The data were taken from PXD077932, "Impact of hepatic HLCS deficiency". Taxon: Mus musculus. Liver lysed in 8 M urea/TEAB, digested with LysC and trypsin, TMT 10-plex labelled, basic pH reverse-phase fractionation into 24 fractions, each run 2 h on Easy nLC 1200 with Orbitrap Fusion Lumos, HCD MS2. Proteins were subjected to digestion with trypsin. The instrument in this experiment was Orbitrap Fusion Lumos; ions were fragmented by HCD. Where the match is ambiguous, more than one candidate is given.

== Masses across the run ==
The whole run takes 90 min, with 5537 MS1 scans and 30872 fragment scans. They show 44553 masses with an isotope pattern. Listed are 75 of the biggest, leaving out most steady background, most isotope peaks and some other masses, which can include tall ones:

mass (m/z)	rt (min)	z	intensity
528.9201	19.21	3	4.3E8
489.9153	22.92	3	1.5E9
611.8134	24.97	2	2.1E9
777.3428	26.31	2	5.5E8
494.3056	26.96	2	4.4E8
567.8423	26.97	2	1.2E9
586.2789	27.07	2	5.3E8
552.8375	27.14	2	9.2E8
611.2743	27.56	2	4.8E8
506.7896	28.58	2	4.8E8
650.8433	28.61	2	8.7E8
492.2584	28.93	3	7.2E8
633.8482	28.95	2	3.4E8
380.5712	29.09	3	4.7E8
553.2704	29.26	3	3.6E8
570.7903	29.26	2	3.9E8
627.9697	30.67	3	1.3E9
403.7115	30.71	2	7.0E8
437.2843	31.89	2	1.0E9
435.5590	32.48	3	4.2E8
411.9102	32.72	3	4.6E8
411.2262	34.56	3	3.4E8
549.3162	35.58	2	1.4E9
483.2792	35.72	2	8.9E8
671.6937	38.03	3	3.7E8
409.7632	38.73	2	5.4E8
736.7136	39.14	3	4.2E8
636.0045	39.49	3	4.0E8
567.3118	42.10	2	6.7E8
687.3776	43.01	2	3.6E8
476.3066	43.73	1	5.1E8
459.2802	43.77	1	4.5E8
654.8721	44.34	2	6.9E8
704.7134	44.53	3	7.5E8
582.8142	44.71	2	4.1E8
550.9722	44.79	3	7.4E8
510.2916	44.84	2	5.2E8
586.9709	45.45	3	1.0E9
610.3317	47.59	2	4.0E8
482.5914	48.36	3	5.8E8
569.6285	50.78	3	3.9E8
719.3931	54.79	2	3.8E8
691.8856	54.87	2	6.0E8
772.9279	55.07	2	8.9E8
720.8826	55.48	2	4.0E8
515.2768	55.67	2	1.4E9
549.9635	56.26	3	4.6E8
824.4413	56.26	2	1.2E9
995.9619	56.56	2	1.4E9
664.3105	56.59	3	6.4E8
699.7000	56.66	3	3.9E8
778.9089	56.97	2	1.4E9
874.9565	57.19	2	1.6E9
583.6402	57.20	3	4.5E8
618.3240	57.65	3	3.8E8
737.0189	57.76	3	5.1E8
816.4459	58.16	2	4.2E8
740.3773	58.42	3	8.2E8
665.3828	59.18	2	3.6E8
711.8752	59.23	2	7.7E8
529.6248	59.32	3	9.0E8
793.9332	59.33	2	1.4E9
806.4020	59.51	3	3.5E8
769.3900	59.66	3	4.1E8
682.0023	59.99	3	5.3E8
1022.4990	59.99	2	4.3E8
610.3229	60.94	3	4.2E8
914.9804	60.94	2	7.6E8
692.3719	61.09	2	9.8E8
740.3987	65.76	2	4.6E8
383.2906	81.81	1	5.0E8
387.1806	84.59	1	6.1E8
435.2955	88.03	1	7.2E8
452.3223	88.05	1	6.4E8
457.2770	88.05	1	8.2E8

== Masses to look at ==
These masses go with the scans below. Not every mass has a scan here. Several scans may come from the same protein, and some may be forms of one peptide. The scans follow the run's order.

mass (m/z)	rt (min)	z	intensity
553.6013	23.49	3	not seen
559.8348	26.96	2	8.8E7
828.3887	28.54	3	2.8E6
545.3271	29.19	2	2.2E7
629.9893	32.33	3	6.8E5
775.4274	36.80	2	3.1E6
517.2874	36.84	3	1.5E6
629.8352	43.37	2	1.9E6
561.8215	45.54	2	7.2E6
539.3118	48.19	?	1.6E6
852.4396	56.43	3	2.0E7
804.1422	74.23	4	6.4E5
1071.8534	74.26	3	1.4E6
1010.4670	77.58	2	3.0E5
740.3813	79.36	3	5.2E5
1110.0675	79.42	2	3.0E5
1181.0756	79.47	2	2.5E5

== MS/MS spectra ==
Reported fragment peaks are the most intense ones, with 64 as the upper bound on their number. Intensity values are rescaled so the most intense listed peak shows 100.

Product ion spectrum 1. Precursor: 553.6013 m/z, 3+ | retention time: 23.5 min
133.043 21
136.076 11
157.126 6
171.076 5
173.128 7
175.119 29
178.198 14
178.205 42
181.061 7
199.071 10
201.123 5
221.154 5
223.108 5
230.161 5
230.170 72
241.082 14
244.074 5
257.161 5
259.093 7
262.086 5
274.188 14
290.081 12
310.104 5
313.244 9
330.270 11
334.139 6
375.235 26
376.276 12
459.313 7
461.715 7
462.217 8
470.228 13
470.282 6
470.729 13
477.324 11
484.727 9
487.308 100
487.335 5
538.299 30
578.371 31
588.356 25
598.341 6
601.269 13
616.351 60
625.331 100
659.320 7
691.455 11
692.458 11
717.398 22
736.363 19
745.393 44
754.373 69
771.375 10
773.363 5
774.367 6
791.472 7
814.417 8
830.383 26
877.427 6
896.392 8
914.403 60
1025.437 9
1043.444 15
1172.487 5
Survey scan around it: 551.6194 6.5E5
Suggested sequence: K(+229.16)EEEC(+57.02)ESYTVR - almost certain, 98%
Protein: Receptor-type tyrosine-protein phosphatase alpha (Ptpra, P18052)
Assigned peaks:
m/z 175.119: y1
m/z 274.188: y2
m/z 375.235: y3
m/z 538.299: y4
m/z 625.331: y5
m/z 754.373: y6
m/z 914.403: y7
m/z 1043.444: y8
m/z 1172.487: y9
m/z 487.308: b2
m/z 616.351: b3
m/z 745.393: b4
m/z 257.161: y2-17
m/z 736.363: y6-18
m/z 896.392: y7-18
m/z 1025.437: y8-18
m/z 470.282: b2-17
m/z 598.341: b3-18
m/z 330.270: a1
m/z 459.313: a2
m/z 588.356: a3
m/z 717.398: a4
m/z 173.128: int. TV-28
m/z 201.123: int. TV
m/z 241.082: int. EE-18
m/z 259.093: int. EE
m/z 262.086: int. EC(+57.02)-28
m/z 290.081: int. EC(+57.02)
m/z 133.043: immonium C(cam)
m/z 136.076: immonium Y
m/z 230.170: whole tag

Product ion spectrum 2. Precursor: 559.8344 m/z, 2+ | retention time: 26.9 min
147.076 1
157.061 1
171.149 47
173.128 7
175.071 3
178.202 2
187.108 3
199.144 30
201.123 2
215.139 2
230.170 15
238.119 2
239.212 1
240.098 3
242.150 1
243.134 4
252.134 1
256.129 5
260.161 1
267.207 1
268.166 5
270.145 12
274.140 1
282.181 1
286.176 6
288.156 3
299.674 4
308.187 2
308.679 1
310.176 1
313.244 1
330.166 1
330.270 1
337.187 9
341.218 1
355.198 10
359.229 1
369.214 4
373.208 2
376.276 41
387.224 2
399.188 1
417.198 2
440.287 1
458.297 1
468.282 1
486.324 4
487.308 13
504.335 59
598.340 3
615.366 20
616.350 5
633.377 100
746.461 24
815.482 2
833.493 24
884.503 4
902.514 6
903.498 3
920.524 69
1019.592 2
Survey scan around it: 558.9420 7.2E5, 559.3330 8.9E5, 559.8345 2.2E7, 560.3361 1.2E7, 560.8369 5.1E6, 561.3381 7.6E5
Suggested sequence: VVSSIEQK(+229.16) - almost certain, 99%
Protein: 14-3-3 protein zeta/delta (Ywhaz, P63101)
Assigned peaks:
m/z 376.276: y1
m/z 504.335: y2
m/z 633.377: y3
m/z 746.461: y4
m/z 833.493: y5
m/z 920.524: y6
m/z 1019.592: y7
m/z 199.144: b2
m/z 286.176: b3
m/z 373.208: b4
m/z 486.324: y2-18
m/z 487.308: y2-17
m/z 615.366: y3-18
m/z 616.350: y3-17
m/z 815.482: y5-18
m/z 902.514: y6-18
m/z 903.498: y6-17
m/z 268.166: b3-18
m/z 355.198: b4-18
m/z 468.282: b5-18
m/z 171.149: a2
m/z 147.076: int. SS-28
m/z 157.061: int. SS-18
m/z 173.128: int. SI-28
m/z 175.071: int. SS
m/z 187.108: int. VS
m/z 201.123: int. SI
m/z 215.139: int. IE-28
m/z 243.134: int. IE
m/z 256.129: int. VSS-18
m/z 270.145: int. SSI-18
m/z 274.140: int. VSS
m/z 288.156: int. SSI
m/z 330.166: int. SIE
m/z 387.224: int. VSSI
m/z 417.198: int. SSIE
m/z 230.170: whole tag

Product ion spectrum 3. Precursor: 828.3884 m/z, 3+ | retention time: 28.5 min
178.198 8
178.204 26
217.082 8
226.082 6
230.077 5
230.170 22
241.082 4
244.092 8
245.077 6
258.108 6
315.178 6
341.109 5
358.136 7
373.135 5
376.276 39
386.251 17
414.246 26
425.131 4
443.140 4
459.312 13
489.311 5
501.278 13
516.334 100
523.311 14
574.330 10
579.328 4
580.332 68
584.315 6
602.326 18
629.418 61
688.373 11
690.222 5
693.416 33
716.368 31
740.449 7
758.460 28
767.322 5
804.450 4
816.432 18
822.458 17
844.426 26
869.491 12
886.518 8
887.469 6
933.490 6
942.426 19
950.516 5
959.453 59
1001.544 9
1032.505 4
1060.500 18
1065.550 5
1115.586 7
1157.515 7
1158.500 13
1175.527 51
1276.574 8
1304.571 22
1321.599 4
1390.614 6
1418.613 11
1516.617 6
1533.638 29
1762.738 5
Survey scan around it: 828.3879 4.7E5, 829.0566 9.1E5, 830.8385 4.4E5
Suggested sequence: RASVSTNQDTDENDQELGM(+15.99)K(+229.16) - almost certain, 99%
Protein: 182 kDa tankyrase-1-binding protein (Tnks1bp1, P58871)
Assigned peaks:
m/z 376.276: y1
m/z 523.311: y2
m/z 580.332: y3
m/z 693.416: y4
m/z 822.458: y5
m/z 950.516: y6
m/z 1065.550: y7
m/z 315.178: b3
m/z 414.246: b4
m/z 501.278: b5
m/z 602.326: b6
m/z 716.368: b7
m/z 844.426: b8
m/z 959.453: b9
m/z 1060.500: b10
m/z 1175.527: b11
m/z 1304.571: b12
m/z 1418.613: b13
m/z 1533.638: b14
m/z 767.322: b14(2+)
m/z 459.312: y2-64
m/z 516.334: y3-64
m/z 629.418: y4-64
m/z 758.460: y5-64
m/z 804.450: y5-18
m/z 886.518: y6-64
m/z 933.490: y6-17
m/z 1001.544: y7-64
m/z 1115.586: y8-64
m/z 584.315: b6-18
m/z 942.426: b9-17
m/z 1157.515: b11-18
m/z 1158.500: b11-17
m/z 1516.617: b14-17
m/z 386.251: a4
m/z 574.330: a6
m/z 688.373: a7
m/z 816.432: a8
m/z 1032.505: a10
m/z 1276.574: a12
m/z 1390.614: a13
m/z 217.082: int. DT
m/z 230.077: int. ND
m/z 244.092: int. QD
m/z 245.077: int. DE
m/z 258.108: int. QE
m/z 358.136: int. NQD
m/z 373.135: int. DQE
m/z 230.170: whole tag

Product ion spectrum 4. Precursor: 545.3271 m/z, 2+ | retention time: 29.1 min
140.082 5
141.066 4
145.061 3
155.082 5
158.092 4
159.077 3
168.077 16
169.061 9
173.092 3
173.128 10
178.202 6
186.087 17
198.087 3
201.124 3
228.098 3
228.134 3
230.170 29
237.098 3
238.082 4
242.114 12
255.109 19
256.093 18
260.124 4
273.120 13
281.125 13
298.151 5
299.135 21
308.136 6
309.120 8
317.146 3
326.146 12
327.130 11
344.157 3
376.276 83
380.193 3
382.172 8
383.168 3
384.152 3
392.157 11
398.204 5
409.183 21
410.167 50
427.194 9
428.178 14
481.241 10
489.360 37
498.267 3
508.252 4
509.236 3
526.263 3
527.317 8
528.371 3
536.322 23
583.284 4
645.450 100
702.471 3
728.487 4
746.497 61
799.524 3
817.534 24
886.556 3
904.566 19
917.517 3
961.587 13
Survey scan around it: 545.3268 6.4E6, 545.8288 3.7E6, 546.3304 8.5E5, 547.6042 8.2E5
Suggested sequence: QGSATVGLK(+229.16) - almost certain, 99%
Protein: Proteasome subunit alpha type-1 (Psma1, Q9R1P4)
Assigned peaks:
m/z 376.276: y1
m/z 489.360: y2
m/z 645.450: y4
m/z 746.497: y5
m/z 817.534: y6
m/z 904.566: y7
m/z 961.587: y8
m/z 186.087: b2
m/z 273.120: b3
m/z 344.157: b4
m/z 528.371: y3-18
m/z 728.487: y5-18
m/z 799.524: y6-18
m/z 886.556: y7-18
m/z 168.077: b2-18
m/z 169.061: b2-17
m/z 255.109: b3-18
m/z 256.093: b3-17
m/z 326.146: b4-18
m/z 327.130: b4-17
m/z 427.194: b5-18
m/z 428.178: b5-17
m/z 526.263: b6-18
m/z 583.284: b7-18
m/z 158.092: a2
m/z 536.322: prec-18(2+)
m/z 141.066: int. SA-18
m/z 145.061: int. GS
m/z 155.082: int. AT-18
m/z 159.077: int. SA
m/z 173.092: int. AT
m/z 173.128: int. TV-28
m/z 201.124: int. TV
m/z 242.114: int. SAT-18
m/z 260.124: int. SAT
m/z 317.146: int. GSAT
m/z 230.170: whole tag

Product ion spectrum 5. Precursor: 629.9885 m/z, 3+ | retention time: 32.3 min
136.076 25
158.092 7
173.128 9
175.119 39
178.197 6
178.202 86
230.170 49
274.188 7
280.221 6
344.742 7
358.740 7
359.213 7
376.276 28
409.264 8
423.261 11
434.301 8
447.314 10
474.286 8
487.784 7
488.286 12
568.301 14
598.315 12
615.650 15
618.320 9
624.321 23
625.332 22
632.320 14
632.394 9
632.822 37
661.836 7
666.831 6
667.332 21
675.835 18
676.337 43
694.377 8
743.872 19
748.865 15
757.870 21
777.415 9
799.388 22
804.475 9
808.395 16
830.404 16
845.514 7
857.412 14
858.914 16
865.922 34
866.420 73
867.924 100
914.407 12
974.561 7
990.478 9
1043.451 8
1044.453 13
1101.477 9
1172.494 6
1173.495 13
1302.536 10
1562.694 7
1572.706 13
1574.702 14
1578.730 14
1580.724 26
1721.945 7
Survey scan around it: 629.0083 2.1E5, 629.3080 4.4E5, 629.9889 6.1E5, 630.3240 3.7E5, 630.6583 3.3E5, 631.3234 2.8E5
Relative to scan 1, this peptide measures about 229.16 Da heavier. The peaks in common include that scan's y1, y2, y5, y7, y8 and y9. Shifted by that mass: scan 1's b3 to 845.514, b4 to 974.561.
Suggested sequence: (+229.16)-K(+229.16)EEEC(+57.02)ESYTVR - almost certain, 99%
Protein: Receptor-type tyrosine-protein phosphatase alpha (Ptpra, P18052)
Assigned peaks:
m/z 175.119: y1
m/z 274.188: y2
m/z 625.332: y5
m/z 914.407: y7
m/z 1043.451: y8
m/z 1172.494: y9
m/z 358.740: b2(2+)
m/z 845.514: b3
m/z 423.261: b3(2+)
m/z 974.561: b4
m/z 487.784: b4(2+)
m/z 632.320: b6(2+)
m/z 675.835: b7(2+)
m/z 158.092: y1-17
m/z 666.831: b7-18(2+)
m/z 799.388: b9-17(2+)
m/z 624.321: prec-17(3+)
m/z 136.076: immonium Y
m/z 230.170: whole tag

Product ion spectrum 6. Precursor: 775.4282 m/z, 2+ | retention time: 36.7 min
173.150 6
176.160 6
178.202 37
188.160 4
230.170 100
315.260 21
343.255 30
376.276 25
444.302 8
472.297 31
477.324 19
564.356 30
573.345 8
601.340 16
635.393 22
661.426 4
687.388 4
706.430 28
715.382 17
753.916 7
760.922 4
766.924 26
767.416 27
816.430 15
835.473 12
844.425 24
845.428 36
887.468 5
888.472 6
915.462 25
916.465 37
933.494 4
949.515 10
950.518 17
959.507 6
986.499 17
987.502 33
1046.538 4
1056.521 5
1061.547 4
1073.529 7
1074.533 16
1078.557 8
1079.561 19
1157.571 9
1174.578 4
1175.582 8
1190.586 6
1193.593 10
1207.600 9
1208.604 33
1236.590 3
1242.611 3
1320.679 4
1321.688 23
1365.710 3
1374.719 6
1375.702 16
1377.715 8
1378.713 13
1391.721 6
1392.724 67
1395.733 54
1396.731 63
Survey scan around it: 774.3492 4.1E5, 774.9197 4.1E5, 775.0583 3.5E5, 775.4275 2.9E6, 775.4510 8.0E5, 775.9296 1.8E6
Suggested sequence: (+229.16)-LEENEAASTK(+229.16) - almost certain, 99%
Protein: SUMO-activating enzyme subunit 2 (Uba2, Q9Z1F9)
Assigned peaks:
m/z 376.276: y1
m/z 477.324: y2
m/z 564.356: y3
m/z 635.393: y4
m/z 706.430: y5
m/z 835.473: y6
m/z 949.515: y7
m/z 1078.557: y8
m/z 1207.600: y9
m/z 343.255: b1
m/z 472.297: b2
m/z 601.340: b3
m/z 715.382: b4
m/z 844.425: b5
m/z 915.462: b6
m/z 986.499: b7
m/z 1073.529: b8
m/z 1174.578: b9
m/z 315.260: a1
m/z 444.302: a2
m/z 573.345: a3
m/z 687.388: a4
m/z 816.430: a5
m/z 887.468: a6
m/z 230.170: whole tag
m/z 888.472: a6+i

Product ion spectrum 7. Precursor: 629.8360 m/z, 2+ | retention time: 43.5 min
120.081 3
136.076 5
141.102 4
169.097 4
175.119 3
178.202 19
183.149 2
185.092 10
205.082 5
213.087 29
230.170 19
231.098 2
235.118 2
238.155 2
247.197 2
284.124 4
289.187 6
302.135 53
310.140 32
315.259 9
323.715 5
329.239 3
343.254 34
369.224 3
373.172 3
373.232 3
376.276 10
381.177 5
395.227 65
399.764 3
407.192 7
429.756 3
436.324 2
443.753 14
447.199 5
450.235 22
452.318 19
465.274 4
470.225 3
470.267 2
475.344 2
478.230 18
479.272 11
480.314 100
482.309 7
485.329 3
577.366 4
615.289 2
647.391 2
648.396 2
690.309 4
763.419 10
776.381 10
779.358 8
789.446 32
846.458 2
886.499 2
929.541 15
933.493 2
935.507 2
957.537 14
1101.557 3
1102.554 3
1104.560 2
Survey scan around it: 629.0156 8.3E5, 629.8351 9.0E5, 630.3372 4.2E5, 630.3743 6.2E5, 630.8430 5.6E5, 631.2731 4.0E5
Suggested sequence: (+229.16)-LHPPDPAPDA - almost certain, 99%
Protein: Large ribosomal subunit protein uL10m (Mrpl10, Q3TBW2)
Assigned peaks:
m/z 205.082: y2
m/z 302.135: y3
m/z 373.172: y4
m/z 470.225: y5
m/z 779.358: y8
m/z 343.254: b1
m/z 480.314: b2
m/z 577.366: b3
m/z 789.446: b5
m/z 395.227: b5(2+)
m/z 886.499: b6
m/z 443.753: b6(2+)
m/z 957.537: b7
m/z 479.272: b7(2+)
m/z 284.124: y3-18
m/z 470.267: b7-18(2+)
m/z 315.259: a1
m/z 452.318: a2
m/z 929.541: a7
m/z 141.102: int. PA-28
m/z 169.097: int. PA
m/z 185.092: int. PD-28
m/z 213.087: int. PD
m/z 235.118: int. HP
m/z 310.140: int. PPD
m/z 381.177: int. PDPA
m/z 407.192: int. PPDP
m/z 447.199: int. HPPD
m/z 478.230: int. PPDPA
m/z 230.170: whole tag

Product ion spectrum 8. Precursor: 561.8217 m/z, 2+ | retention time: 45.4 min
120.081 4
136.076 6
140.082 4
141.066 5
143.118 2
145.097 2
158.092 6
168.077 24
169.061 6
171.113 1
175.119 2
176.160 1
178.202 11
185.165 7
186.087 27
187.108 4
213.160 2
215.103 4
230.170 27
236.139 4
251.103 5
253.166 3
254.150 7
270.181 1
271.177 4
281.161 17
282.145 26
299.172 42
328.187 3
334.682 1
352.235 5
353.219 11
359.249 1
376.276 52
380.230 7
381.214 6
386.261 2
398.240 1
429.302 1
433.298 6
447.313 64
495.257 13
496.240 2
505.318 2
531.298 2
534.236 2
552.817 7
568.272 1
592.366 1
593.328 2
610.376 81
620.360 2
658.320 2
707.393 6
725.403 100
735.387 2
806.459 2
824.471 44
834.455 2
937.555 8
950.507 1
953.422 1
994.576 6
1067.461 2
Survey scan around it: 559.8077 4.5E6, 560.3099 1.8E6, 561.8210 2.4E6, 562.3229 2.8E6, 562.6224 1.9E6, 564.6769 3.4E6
Suggested sequence: QGLVDYAK(+229.16) - almost certain, 99%
Protein: Large ribosomal subunit protein uL10m (Mrpl10, Q3TBW2)
Assigned peaks:
m/z 376.276: y1
m/z 447.313: y2
m/z 610.376: y3
m/z 725.403: y4
m/z 824.471: y5
m/z 937.555: y6
m/z 994.576: y7
m/z 186.087: b2
m/z 299.172: b3
m/z 398.240: b4
m/z 359.249: y1-17
m/z 429.302: y2-18
m/z 592.366: y3-18
m/z 707.393: y4-18
m/z 806.459: y5-18
m/z 168.077: b2-18
m/z 169.061: b2-17
m/z 281.161: b3-18
m/z 282.145: b3-17
m/z 380.230: b4-18
m/z 381.214: b4-17
m/z 495.257: b5-18
m/z 496.240: b5-17
m/z 658.320: b6-18
m/z 158.092: a2
m/z 271.177: a3
m/z 552.817: prec-18(2+)
m/z 143.118: int. GL-28
m/z 171.113: int. GL
m/z 185.165: int. LV-28
m/z 187.108: int. VD-28
m/z 213.160: int. LV
m/z 215.103: int. VD
m/z 270.181: int. GLV
m/z 328.187: int. LVD
m/z 136.076: immonium Y
m/z 230.170: whole tag

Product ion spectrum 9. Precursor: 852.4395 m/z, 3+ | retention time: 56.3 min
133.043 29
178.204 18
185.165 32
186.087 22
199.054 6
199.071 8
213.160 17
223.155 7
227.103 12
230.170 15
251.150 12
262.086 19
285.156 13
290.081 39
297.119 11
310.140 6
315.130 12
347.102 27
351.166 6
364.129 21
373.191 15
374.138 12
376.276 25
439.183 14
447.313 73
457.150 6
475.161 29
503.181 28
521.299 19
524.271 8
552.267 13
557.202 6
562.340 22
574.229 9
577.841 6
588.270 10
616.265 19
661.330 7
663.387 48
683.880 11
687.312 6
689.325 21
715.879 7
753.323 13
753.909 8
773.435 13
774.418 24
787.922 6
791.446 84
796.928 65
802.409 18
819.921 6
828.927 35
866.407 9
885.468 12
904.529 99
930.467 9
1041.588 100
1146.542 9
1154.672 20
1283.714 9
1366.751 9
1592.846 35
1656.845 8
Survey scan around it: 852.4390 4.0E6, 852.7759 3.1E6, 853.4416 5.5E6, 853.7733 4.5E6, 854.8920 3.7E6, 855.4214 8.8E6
Suggested sequence: LVC(+57.02)EGQVLPEM(+15.99)EIHLQTDAK(+229.16) - almost certain, 99%
Protein: Heat shock protein 75 kDa, mitochondrial (Trap1, Q9CQN1)
Assigned peaks:
m/z 376.276: y1
m/z 447.313: y2
m/z 562.340: y3
m/z 663.387: y4
m/z 791.446: y5
m/z 904.529: y6
m/z 1041.588: y7
m/z 521.299: y7(2+)
m/z 1154.672: y8
m/z 577.841: y8(2+)
m/z 1283.714: y9
m/z 715.879: y10(2+)
m/z 1656.845: y12
m/z 828.927: y12(2+)
m/z 885.468: y13(2+)
m/z 213.160: b2
m/z 373.191: b3
m/z 687.312: b6
m/z 773.435: y5-18
m/z 774.418: y5-17
m/z 1366.751: y10-64
m/z 683.880: y10-64(2+)
m/z 1592.846: y12-64
m/z 796.928: y12-64(2+)
m/z 819.921: y12-18(2+)
m/z 185.165: a2
m/z 186.087: int. GQ
m/z 223.155: int. IH-28
m/z 227.103: int. PE
m/z 251.150: int. IH
m/z 262.086: int. C(+57.02)E-28
m/z 285.156: int. GQV
m/z 290.081: int. C(+57.02)E
m/z 297.119: int. EGQ-18
m/z 315.130: int. EGQ
m/z 347.102: int. C(+57.02)EG
m/z 374.138: int. PEM(+15.99)
m/z 475.161: int. C(+57.02)EGQ
m/z 503.181: int. PEM(+15.99)E
m/z 616.265: int. PEM(+15.99)EI
m/z 753.323: int. PEM(+15.99)EIH
m/z 133.043: immonium C(cam)
m/z 230.170: whole tag

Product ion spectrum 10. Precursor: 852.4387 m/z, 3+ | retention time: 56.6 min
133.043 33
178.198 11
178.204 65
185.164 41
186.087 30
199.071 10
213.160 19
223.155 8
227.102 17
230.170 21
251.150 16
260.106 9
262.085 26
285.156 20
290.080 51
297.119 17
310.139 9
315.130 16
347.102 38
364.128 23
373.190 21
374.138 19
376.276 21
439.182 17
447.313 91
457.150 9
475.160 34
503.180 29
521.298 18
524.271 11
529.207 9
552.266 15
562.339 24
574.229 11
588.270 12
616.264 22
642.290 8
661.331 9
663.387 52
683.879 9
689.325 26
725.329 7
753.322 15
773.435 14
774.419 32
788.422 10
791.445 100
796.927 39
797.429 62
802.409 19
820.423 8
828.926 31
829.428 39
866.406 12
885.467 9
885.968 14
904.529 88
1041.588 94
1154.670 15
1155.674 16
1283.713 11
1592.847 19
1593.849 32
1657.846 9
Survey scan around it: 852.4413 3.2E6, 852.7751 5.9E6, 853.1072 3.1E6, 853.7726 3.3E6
The same precursor as scan 9 and at about the same time. The peaks in common include scan 9's y5, y6, y7, y7(2+), y8, y9, y12(2+) and y13(2+).
Suggested sequence: LVC(+57.02)EGQVLPEM(+15.99)EIHLQTDAK(+229.16) - highly likely, 95%; else LVC(+57.02)EGQVLP(+15.99)EMEIHLQTDAK(+229.16) - less likely, 5%
The peaks do not settle the modification site.
Protein: Heat shock protein 75 kDa, mitochondrial (Trap1, Q9CQN1)
Assigned peaks (first sequence):
m/z 376.276: y1
m/z 447.313: y2
m/z 562.339: y3
m/z 663.387: y4
m/z 791.445: y5
m/z 904.529: y6
m/z 1041.588: y7
m/z 521.298: y7(2+)
m/z 1154.670: y8
m/z 1283.713: y9
m/z 828.926: y12(2+)
m/z 885.467: y13(2+)
m/z 213.160: b2
m/z 373.190: b3
m/z 773.435: y5-18
m/z 774.419: y5-17
m/z 1592.847: y12-64
m/z 796.927: y12-64(2+)
m/z 185.164: a2
m/z 186.087: int. GQ
m/z 223.155: int. IH-28
m/z 227.102: int. PE
m/z 251.150: int. IH
m/z 260.106: int. VC(+57.02)
m/z 262.085: int. C(+57.02)E-28
m/z 285.156: int. GQV
m/z 290.080: int. C(+57.02)E
m/z 297.119: int. EGQ-18
m/z 315.130: int. EGQ
m/z 347.102: int. C(+57.02)EG
m/z 374.138: int. PEM(+15.99)
m/z 475.160: int. C(+57.02)EGQ
m/z 503.180: int. PEM(+15.99)E
m/z 616.264: int. PEM(+15.99)EI
m/z 753.322: int. PEM(+15.99)EIH
m/z 133.043: immonium C(cam)
m/z 230.170: whole tag
m/z 797.429: y12-64(2+)+i
m/z 829.428: y12(2+)+i
m/z 885.968: y13(2+)+i
m/z 1155.674: y8+i
m/z 1593.849: y12-64+i

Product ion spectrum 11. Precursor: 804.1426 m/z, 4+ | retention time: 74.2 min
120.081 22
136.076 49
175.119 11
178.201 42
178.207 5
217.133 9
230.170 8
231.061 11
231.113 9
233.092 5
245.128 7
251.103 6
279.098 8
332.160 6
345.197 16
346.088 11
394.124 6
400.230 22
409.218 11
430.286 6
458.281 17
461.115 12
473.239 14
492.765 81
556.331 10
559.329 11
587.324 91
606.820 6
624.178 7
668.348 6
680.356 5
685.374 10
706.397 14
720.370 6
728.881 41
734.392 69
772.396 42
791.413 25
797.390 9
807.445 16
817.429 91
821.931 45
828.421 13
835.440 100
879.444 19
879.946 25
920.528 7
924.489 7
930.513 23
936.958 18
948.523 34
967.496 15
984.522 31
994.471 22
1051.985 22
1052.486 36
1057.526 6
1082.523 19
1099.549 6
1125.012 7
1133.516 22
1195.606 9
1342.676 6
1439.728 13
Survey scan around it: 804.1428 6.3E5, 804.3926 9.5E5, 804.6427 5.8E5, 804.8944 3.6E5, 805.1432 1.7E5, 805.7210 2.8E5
Suggested sequence: (+229.16)-DLEFTIYDDDDVSPFLDGLEERPQR - almost certain, 99%
Protein: Proteasome subunit alpha type-1 (Psma1, Q9R1P4)
Assigned peaks:
m/z 175.119: y1
m/z 400.230: y3
m/z 556.331: y4
m/z 685.374: y5
m/z 984.522: y8
m/z 492.765: y8(2+)
m/z 1099.549: y9
m/z 606.820: y10(2+)
m/z 680.356: y11(2+)
m/z 728.881: y12(2+)
m/z 772.396: y13(2+)
m/z 821.931: y14(2+)
m/z 879.444: y15(2+)
m/z 936.958: y16(2+)
m/z 994.471: y17(2+)
m/z 1051.985: y18(2+)
m/z 1133.516: y19(2+)
m/z 345.197: b1
m/z 458.281: b2
m/z 587.324: b3
m/z 734.392: b4
m/z 835.440: b5
m/z 948.523: b6
m/z 668.348: y5-17
m/z 797.390: y6-17
m/z 967.496: y8-17
m/z 1082.523: y9-17
m/z 1195.606: y10-17
m/z 1342.676: y11-17
m/z 1439.728: y12-17
m/z 720.370: y12-17(2+)
m/z 1125.012: y19-17(2+)
m/z 817.429: b5-18
m/z 930.513: b6-18
m/z 430.286: a2
m/z 559.329: a3
m/z 706.397: a4
m/z 807.445: a5
m/z 920.528: a6
m/z 217.133: int. PF-28
m/z 231.061: int. DD
m/z 245.128: int. PF
m/z 251.103: int. YD-28
m/z 279.098: int. YD
m/z 332.160: int. SPF
m/z 346.088: int. DDD
m/z 394.124: int. YDD
m/z 461.115: int. DDDD
m/z 473.239: int. PFLD
m/z 120.081: immonium F
m/z 136.076: immonium Y
m/z 230.170: whole tag
m/z 879.946: y15(2+)+i
m/z 1052.486: y18(2+)+i

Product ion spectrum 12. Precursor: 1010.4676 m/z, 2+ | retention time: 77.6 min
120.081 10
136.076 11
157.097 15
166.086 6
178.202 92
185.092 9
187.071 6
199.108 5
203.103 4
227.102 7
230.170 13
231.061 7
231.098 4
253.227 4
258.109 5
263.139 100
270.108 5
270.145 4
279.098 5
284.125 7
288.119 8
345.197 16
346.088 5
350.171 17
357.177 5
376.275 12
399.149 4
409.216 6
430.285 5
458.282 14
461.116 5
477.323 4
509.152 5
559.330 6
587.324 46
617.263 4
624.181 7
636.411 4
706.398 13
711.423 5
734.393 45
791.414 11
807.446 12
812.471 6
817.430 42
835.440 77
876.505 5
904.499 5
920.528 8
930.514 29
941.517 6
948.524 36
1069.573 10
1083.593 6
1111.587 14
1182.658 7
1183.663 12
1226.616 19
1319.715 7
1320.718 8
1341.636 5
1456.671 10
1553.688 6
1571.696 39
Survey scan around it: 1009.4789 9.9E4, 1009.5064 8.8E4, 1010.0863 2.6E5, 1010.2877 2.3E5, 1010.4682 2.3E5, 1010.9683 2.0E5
Against scan 11, the neutral mass is about 1193.62 Da lighter. Shared peaks include scan 11's b1, b2, b3, b4, b5 and b6.
Suggested sequence: (+229.16)-DLEFTIYDDDDVSPF - almost certain, 99%
Protein: Proteasome subunit alpha type-1 (Psma1, Q9R1P4)
Assigned peaks:
m/z 166.086: y1
m/z 263.139: y2
m/z 350.171: y3
m/z 345.197: b1
m/z 458.282: b2
m/z 587.324: b3
m/z 734.393: b4
m/z 835.440: b5
m/z 948.524: b6
m/z 1111.587: b7
m/z 1226.616: b8
m/z 1341.636: b9
m/z 1456.671: b10
m/z 1571.696: b11
m/z 817.430: b5-18
m/z 930.514: b6-18
m/z 1553.688: b11-18
m/z 430.285: a2
m/z 559.330: a3
m/z 706.398: a4
m/z 807.446: a5
m/z 920.528: a6
m/z 1083.593: a7
m/z 157.097: int. SP-28
m/z 185.092: int. SP
m/z 231.061: int. DD
m/z 279.098: int. YD
m/z 346.088: int. DDD
m/z 461.116: int. DDDD
m/z 509.152: int. YDDD
m/z 120.081: immonium F
m/z 136.076: immonium Y
m/z 230.170: whole tag

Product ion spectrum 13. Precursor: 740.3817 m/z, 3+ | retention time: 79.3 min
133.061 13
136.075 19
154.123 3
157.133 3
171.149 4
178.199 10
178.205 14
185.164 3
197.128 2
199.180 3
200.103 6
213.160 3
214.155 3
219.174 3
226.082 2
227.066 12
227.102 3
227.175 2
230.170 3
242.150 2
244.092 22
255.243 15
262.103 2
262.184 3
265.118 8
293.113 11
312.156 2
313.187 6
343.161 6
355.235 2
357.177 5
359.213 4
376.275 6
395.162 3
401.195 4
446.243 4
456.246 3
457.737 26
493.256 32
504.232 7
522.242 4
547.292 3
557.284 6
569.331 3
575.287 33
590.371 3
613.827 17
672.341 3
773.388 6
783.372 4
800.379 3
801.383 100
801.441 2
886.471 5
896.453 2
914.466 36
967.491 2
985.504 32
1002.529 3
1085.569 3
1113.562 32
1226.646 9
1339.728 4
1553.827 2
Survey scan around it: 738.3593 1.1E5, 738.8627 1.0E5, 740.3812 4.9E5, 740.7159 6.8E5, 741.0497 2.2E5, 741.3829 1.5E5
Suggested sequence: (+229.16)-ESEPELAQLLVDQIYEN - almost certain, 99%
Protein: Heat shock protein 75 kDa, mitochondrial (Trap1, Q9CQN1)
Assigned peaks:
m/z 133.061: y1
m/z 262.103: y2
m/z 359.213: b1
m/z 446.243: b2
m/z 575.287: b3
m/z 672.341: b4
m/z 801.383: b5
m/z 914.466: b6
m/z 985.504: b7
m/z 1113.562: b8
m/z 1226.646: b9
m/z 1339.728: b10
m/z 1553.827: b12
m/z 244.092: y2-18
m/z 783.372: b5-18
m/z 896.453: b6-18
m/z 967.491: b7-18
m/z 547.292: a3
m/z 773.388: a5
m/z 886.471: a6
m/z 1085.569: a8
m/z 185.164: int. LV-28
m/z 199.180: int. LL-28
m/z 200.103: int. AQ
m/z 213.160: int. LV
m/z 214.155: int. QL-28
m/z 227.102: int. EP
m/z 227.175: int. LL
m/z 242.150: int. QL
m/z 265.118: int. YE-28
m/z 293.113: int. YE
m/z 313.187: int. LAQ
m/z 343.161: int. VDQ
m/z 355.235: int. QLL
m/z 357.177: int. DQI
m/z 456.246: int. LVDQ
m/z 136.075: immonium Y
m/z 230.170: whole tag

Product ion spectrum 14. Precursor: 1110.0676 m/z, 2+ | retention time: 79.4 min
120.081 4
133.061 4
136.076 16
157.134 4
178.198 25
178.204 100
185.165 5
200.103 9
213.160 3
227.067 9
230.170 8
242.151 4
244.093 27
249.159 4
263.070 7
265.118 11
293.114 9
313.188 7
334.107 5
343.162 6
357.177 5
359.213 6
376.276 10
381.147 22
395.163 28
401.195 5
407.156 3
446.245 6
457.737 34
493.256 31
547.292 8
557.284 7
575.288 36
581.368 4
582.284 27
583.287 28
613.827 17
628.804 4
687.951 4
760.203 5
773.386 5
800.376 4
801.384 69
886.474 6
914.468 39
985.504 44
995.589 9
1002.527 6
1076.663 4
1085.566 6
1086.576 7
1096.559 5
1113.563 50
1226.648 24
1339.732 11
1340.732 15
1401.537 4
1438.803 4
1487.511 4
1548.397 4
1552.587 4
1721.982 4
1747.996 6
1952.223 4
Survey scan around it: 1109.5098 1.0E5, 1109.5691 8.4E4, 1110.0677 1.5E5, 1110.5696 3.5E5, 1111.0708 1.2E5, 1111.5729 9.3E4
Same neutral mass as scan 13, at another charge and at about the same time. Shared peaks include that scan's b3, b5, b6, b7, b8, b9, b10 and y1.
Suggested sequence: (+229.16)-ESEPELAQLLVDQIYEN - almost certain, 99%
Protein: Heat shock protein 75 kDa, mitochondrial (Trap1, Q9CQN1)
Assigned peaks:
m/z 133.061: y1
m/z 359.213: b1
m/z 446.245: b2
m/z 575.288: b3
m/z 801.384: b5
m/z 914.468: b6
m/z 985.504: b7
m/z 1113.563: b8
m/z 1226.648: b9
m/z 1339.732: b10
m/z 1438.803: b11
m/z 244.093: y2-18
m/z 407.156: y3-18
m/z 547.292: a3
m/z 773.386: a5
m/z 886.474: a6
m/z 1085.566: a8
m/z 313.188: int. LAQ
m/z 343.162: int. VDQ
m/z 357.177: int. DQI
m/z 136.076: immonium Y
m/z 230.170: whole tag
m/z 1086.576: a8+i
m/z 1340.732: b10+i

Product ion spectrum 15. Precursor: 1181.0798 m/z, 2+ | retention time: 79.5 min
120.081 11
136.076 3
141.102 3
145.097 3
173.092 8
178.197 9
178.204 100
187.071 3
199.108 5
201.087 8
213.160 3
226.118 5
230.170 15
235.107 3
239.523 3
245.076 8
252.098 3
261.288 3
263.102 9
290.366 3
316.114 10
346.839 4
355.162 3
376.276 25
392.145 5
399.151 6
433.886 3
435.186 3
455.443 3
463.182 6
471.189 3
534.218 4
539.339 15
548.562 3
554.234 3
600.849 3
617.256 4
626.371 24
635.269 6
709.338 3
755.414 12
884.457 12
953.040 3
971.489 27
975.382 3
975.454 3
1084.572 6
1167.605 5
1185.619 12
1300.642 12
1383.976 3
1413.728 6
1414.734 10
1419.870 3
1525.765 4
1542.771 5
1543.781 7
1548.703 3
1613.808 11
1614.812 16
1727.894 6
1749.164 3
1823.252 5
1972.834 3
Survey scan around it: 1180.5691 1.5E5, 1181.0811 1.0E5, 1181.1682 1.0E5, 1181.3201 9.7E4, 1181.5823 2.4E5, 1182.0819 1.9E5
Suggested sequence: TAFDEAIAELDTLSEESYK(+229.16) - almost certain, 99%
Protein: 14-3-3 protein zeta/delta (Ywhaz, P63101)
Assigned peaks:
m/z 376.276: y1
m/z 539.339: y2
m/z 626.371: y3
m/z 755.414: y4
m/z 884.457: y5
m/z 971.489: y6
m/z 1084.572: y7
m/z 1185.619: y8
m/z 1300.642: y9
m/z 1413.728: y10
m/z 1542.771: y11
m/z 1613.808: y12
m/z 173.092: b2
m/z 435.186: b4
m/z 635.269: b6
m/z 1167.605: y8-18
m/z 617.256: b6-18
m/z 145.097: a2
m/z 201.087: int. EA
m/z 235.107: int. FD-28
m/z 245.076: int. DE
m/z 263.102: int. FD
m/z 316.114: int. DEA
m/z 392.145: int. FDE
m/z 463.182: int. AFDE
m/z 120.081: immonium F
m/z 136.076: immonium Y
m/z 230.170: whole tag
m/z 1414.734: y10+i
m/z 1543.781: y11+i
m/z 1614.812: y12+i

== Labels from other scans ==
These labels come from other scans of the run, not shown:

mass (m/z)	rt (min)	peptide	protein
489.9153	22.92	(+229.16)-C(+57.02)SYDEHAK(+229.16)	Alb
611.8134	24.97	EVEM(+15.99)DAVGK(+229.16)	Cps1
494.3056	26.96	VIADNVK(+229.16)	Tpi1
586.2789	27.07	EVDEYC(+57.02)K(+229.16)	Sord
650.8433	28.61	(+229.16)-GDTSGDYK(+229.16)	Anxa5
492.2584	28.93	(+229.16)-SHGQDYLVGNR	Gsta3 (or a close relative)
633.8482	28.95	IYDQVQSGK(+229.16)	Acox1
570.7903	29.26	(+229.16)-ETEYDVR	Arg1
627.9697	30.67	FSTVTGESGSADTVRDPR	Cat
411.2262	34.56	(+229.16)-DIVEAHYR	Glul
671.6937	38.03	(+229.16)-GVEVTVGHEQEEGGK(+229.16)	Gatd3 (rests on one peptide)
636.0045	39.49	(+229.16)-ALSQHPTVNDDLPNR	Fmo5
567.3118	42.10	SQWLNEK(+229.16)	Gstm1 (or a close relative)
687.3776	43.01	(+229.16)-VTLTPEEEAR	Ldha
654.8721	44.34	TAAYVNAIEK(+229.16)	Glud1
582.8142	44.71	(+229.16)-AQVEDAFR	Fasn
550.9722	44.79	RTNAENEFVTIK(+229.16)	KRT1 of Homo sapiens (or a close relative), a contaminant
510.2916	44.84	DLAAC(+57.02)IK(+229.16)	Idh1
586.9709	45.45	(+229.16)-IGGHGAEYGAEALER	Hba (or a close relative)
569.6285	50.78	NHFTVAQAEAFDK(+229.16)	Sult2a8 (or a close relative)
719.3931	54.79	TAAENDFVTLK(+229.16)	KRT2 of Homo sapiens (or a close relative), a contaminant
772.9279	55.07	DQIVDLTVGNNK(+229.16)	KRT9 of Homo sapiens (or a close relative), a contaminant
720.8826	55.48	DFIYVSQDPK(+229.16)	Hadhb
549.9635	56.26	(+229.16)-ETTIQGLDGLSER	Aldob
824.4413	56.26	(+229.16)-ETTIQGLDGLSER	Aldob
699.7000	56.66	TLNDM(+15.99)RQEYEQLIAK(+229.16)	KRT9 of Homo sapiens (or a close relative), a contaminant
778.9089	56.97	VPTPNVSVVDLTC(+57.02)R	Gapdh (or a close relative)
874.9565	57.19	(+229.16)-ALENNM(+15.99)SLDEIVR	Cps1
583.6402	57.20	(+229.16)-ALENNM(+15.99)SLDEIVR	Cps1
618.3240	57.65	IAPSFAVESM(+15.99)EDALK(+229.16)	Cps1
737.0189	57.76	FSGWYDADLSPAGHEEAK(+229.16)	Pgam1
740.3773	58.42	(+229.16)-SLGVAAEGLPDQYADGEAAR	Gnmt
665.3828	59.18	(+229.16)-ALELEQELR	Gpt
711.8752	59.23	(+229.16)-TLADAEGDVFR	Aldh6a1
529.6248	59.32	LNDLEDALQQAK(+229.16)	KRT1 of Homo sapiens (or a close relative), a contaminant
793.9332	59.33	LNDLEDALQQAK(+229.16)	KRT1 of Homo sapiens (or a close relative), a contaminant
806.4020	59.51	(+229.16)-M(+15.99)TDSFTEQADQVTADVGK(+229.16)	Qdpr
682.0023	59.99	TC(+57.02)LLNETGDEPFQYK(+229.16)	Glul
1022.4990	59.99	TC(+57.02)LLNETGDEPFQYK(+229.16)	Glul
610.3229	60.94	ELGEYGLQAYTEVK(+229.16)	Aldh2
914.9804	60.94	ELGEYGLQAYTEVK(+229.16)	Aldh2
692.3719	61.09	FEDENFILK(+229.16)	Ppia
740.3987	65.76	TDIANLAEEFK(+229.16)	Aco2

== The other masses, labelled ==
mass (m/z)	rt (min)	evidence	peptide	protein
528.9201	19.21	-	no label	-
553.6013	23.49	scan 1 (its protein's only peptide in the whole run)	K(+229.16)EEEC(+57.02)ESYTVR	Ptpra (rests on one peptide)
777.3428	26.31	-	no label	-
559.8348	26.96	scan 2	VVSSIEQK(+229.16)	Ywhaz
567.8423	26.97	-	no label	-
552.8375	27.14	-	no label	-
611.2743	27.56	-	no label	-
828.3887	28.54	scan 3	RASVSTNQDTDENDQELGM(+15.99)K(+229.16)	Tnks1bp1
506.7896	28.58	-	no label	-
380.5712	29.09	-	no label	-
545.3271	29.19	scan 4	QGSATVGLK(+229.16)	Psma1
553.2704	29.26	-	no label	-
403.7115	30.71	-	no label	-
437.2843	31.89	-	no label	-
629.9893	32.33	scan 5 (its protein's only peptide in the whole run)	(+229.16)-K(+229.16)EEEC(+57.02)ESYTVR	Ptpra (rests on one peptide)
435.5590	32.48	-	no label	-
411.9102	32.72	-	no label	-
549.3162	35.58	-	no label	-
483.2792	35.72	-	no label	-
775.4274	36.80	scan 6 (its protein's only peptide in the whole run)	(+229.16)-LEENEAASTK(+229.16)	Uba2 (rests on one peptide)
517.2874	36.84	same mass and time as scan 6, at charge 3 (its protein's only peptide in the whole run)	(+229.16)-LEENEAASTK(+229.16)	Uba2 (rests on one peptide)
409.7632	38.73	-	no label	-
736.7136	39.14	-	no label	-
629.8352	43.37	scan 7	(+229.16)-LHPPDPAPDA	Mrpl10
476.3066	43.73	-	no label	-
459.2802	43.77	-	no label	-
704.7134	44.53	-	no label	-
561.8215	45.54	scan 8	QGLVDYAK(+229.16)	Mrpl10
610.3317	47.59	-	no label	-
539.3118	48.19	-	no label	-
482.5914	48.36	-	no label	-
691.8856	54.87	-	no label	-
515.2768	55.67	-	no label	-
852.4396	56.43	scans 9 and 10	LVC(+57.02)EGQVLPEM(+15.99)EIHLQTDAK(+229.16)	Trap1
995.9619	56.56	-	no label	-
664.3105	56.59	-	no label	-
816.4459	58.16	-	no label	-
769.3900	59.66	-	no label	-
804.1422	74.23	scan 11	(+229.16)-DLEFTIYDDDDVSPFLDGLEERPQR	Psma1
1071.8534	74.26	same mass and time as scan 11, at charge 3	(+229.16)-DLEFTIYDDDDVSPFLDGLEERPQR	Psma1
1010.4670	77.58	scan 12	(+229.16)-DLEFTIYDDDDVSPF	Psma1
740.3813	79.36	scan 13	(+229.16)-ESEPELAQLLVDQIYEN	Trap1
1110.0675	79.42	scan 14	(+229.16)-ESEPELAQLLVDQIYEN	Trap1
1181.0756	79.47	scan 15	TAFDEAIAELDTLSEESYK(+229.16)	Ywhaz
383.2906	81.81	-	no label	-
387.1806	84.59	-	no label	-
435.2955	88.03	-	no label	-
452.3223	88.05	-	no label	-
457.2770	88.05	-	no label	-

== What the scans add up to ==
- Scans 2 and 15: 2 peptides of 14-3-3 protein zeta/delta (Ywhaz, P63101). These scans cover residues 61-68 and 194-212 of its 245 residues.
- Scans 4, 11 and 12: 3 peptides of Proteasome subunit alpha type-1 (Psma1, Q9R1P4). These scans cover residues 31-39 and 218-242 of its 263 residues.
- Scans 7 and 8: 2 peptides of Large ribosomal subunit protein uL10m (Mrpl10, Q3TBW2). These scans cover residues 189-196 and 253-262 of its 262 residues.
- Scans 9, 10, 13 and 14: 2 peptides of Heat shock protein 75 kDa, mitochondrial (Trap1, Q9CQN1). These scans cover residues 133-152 and 661-677 of its 706 residues.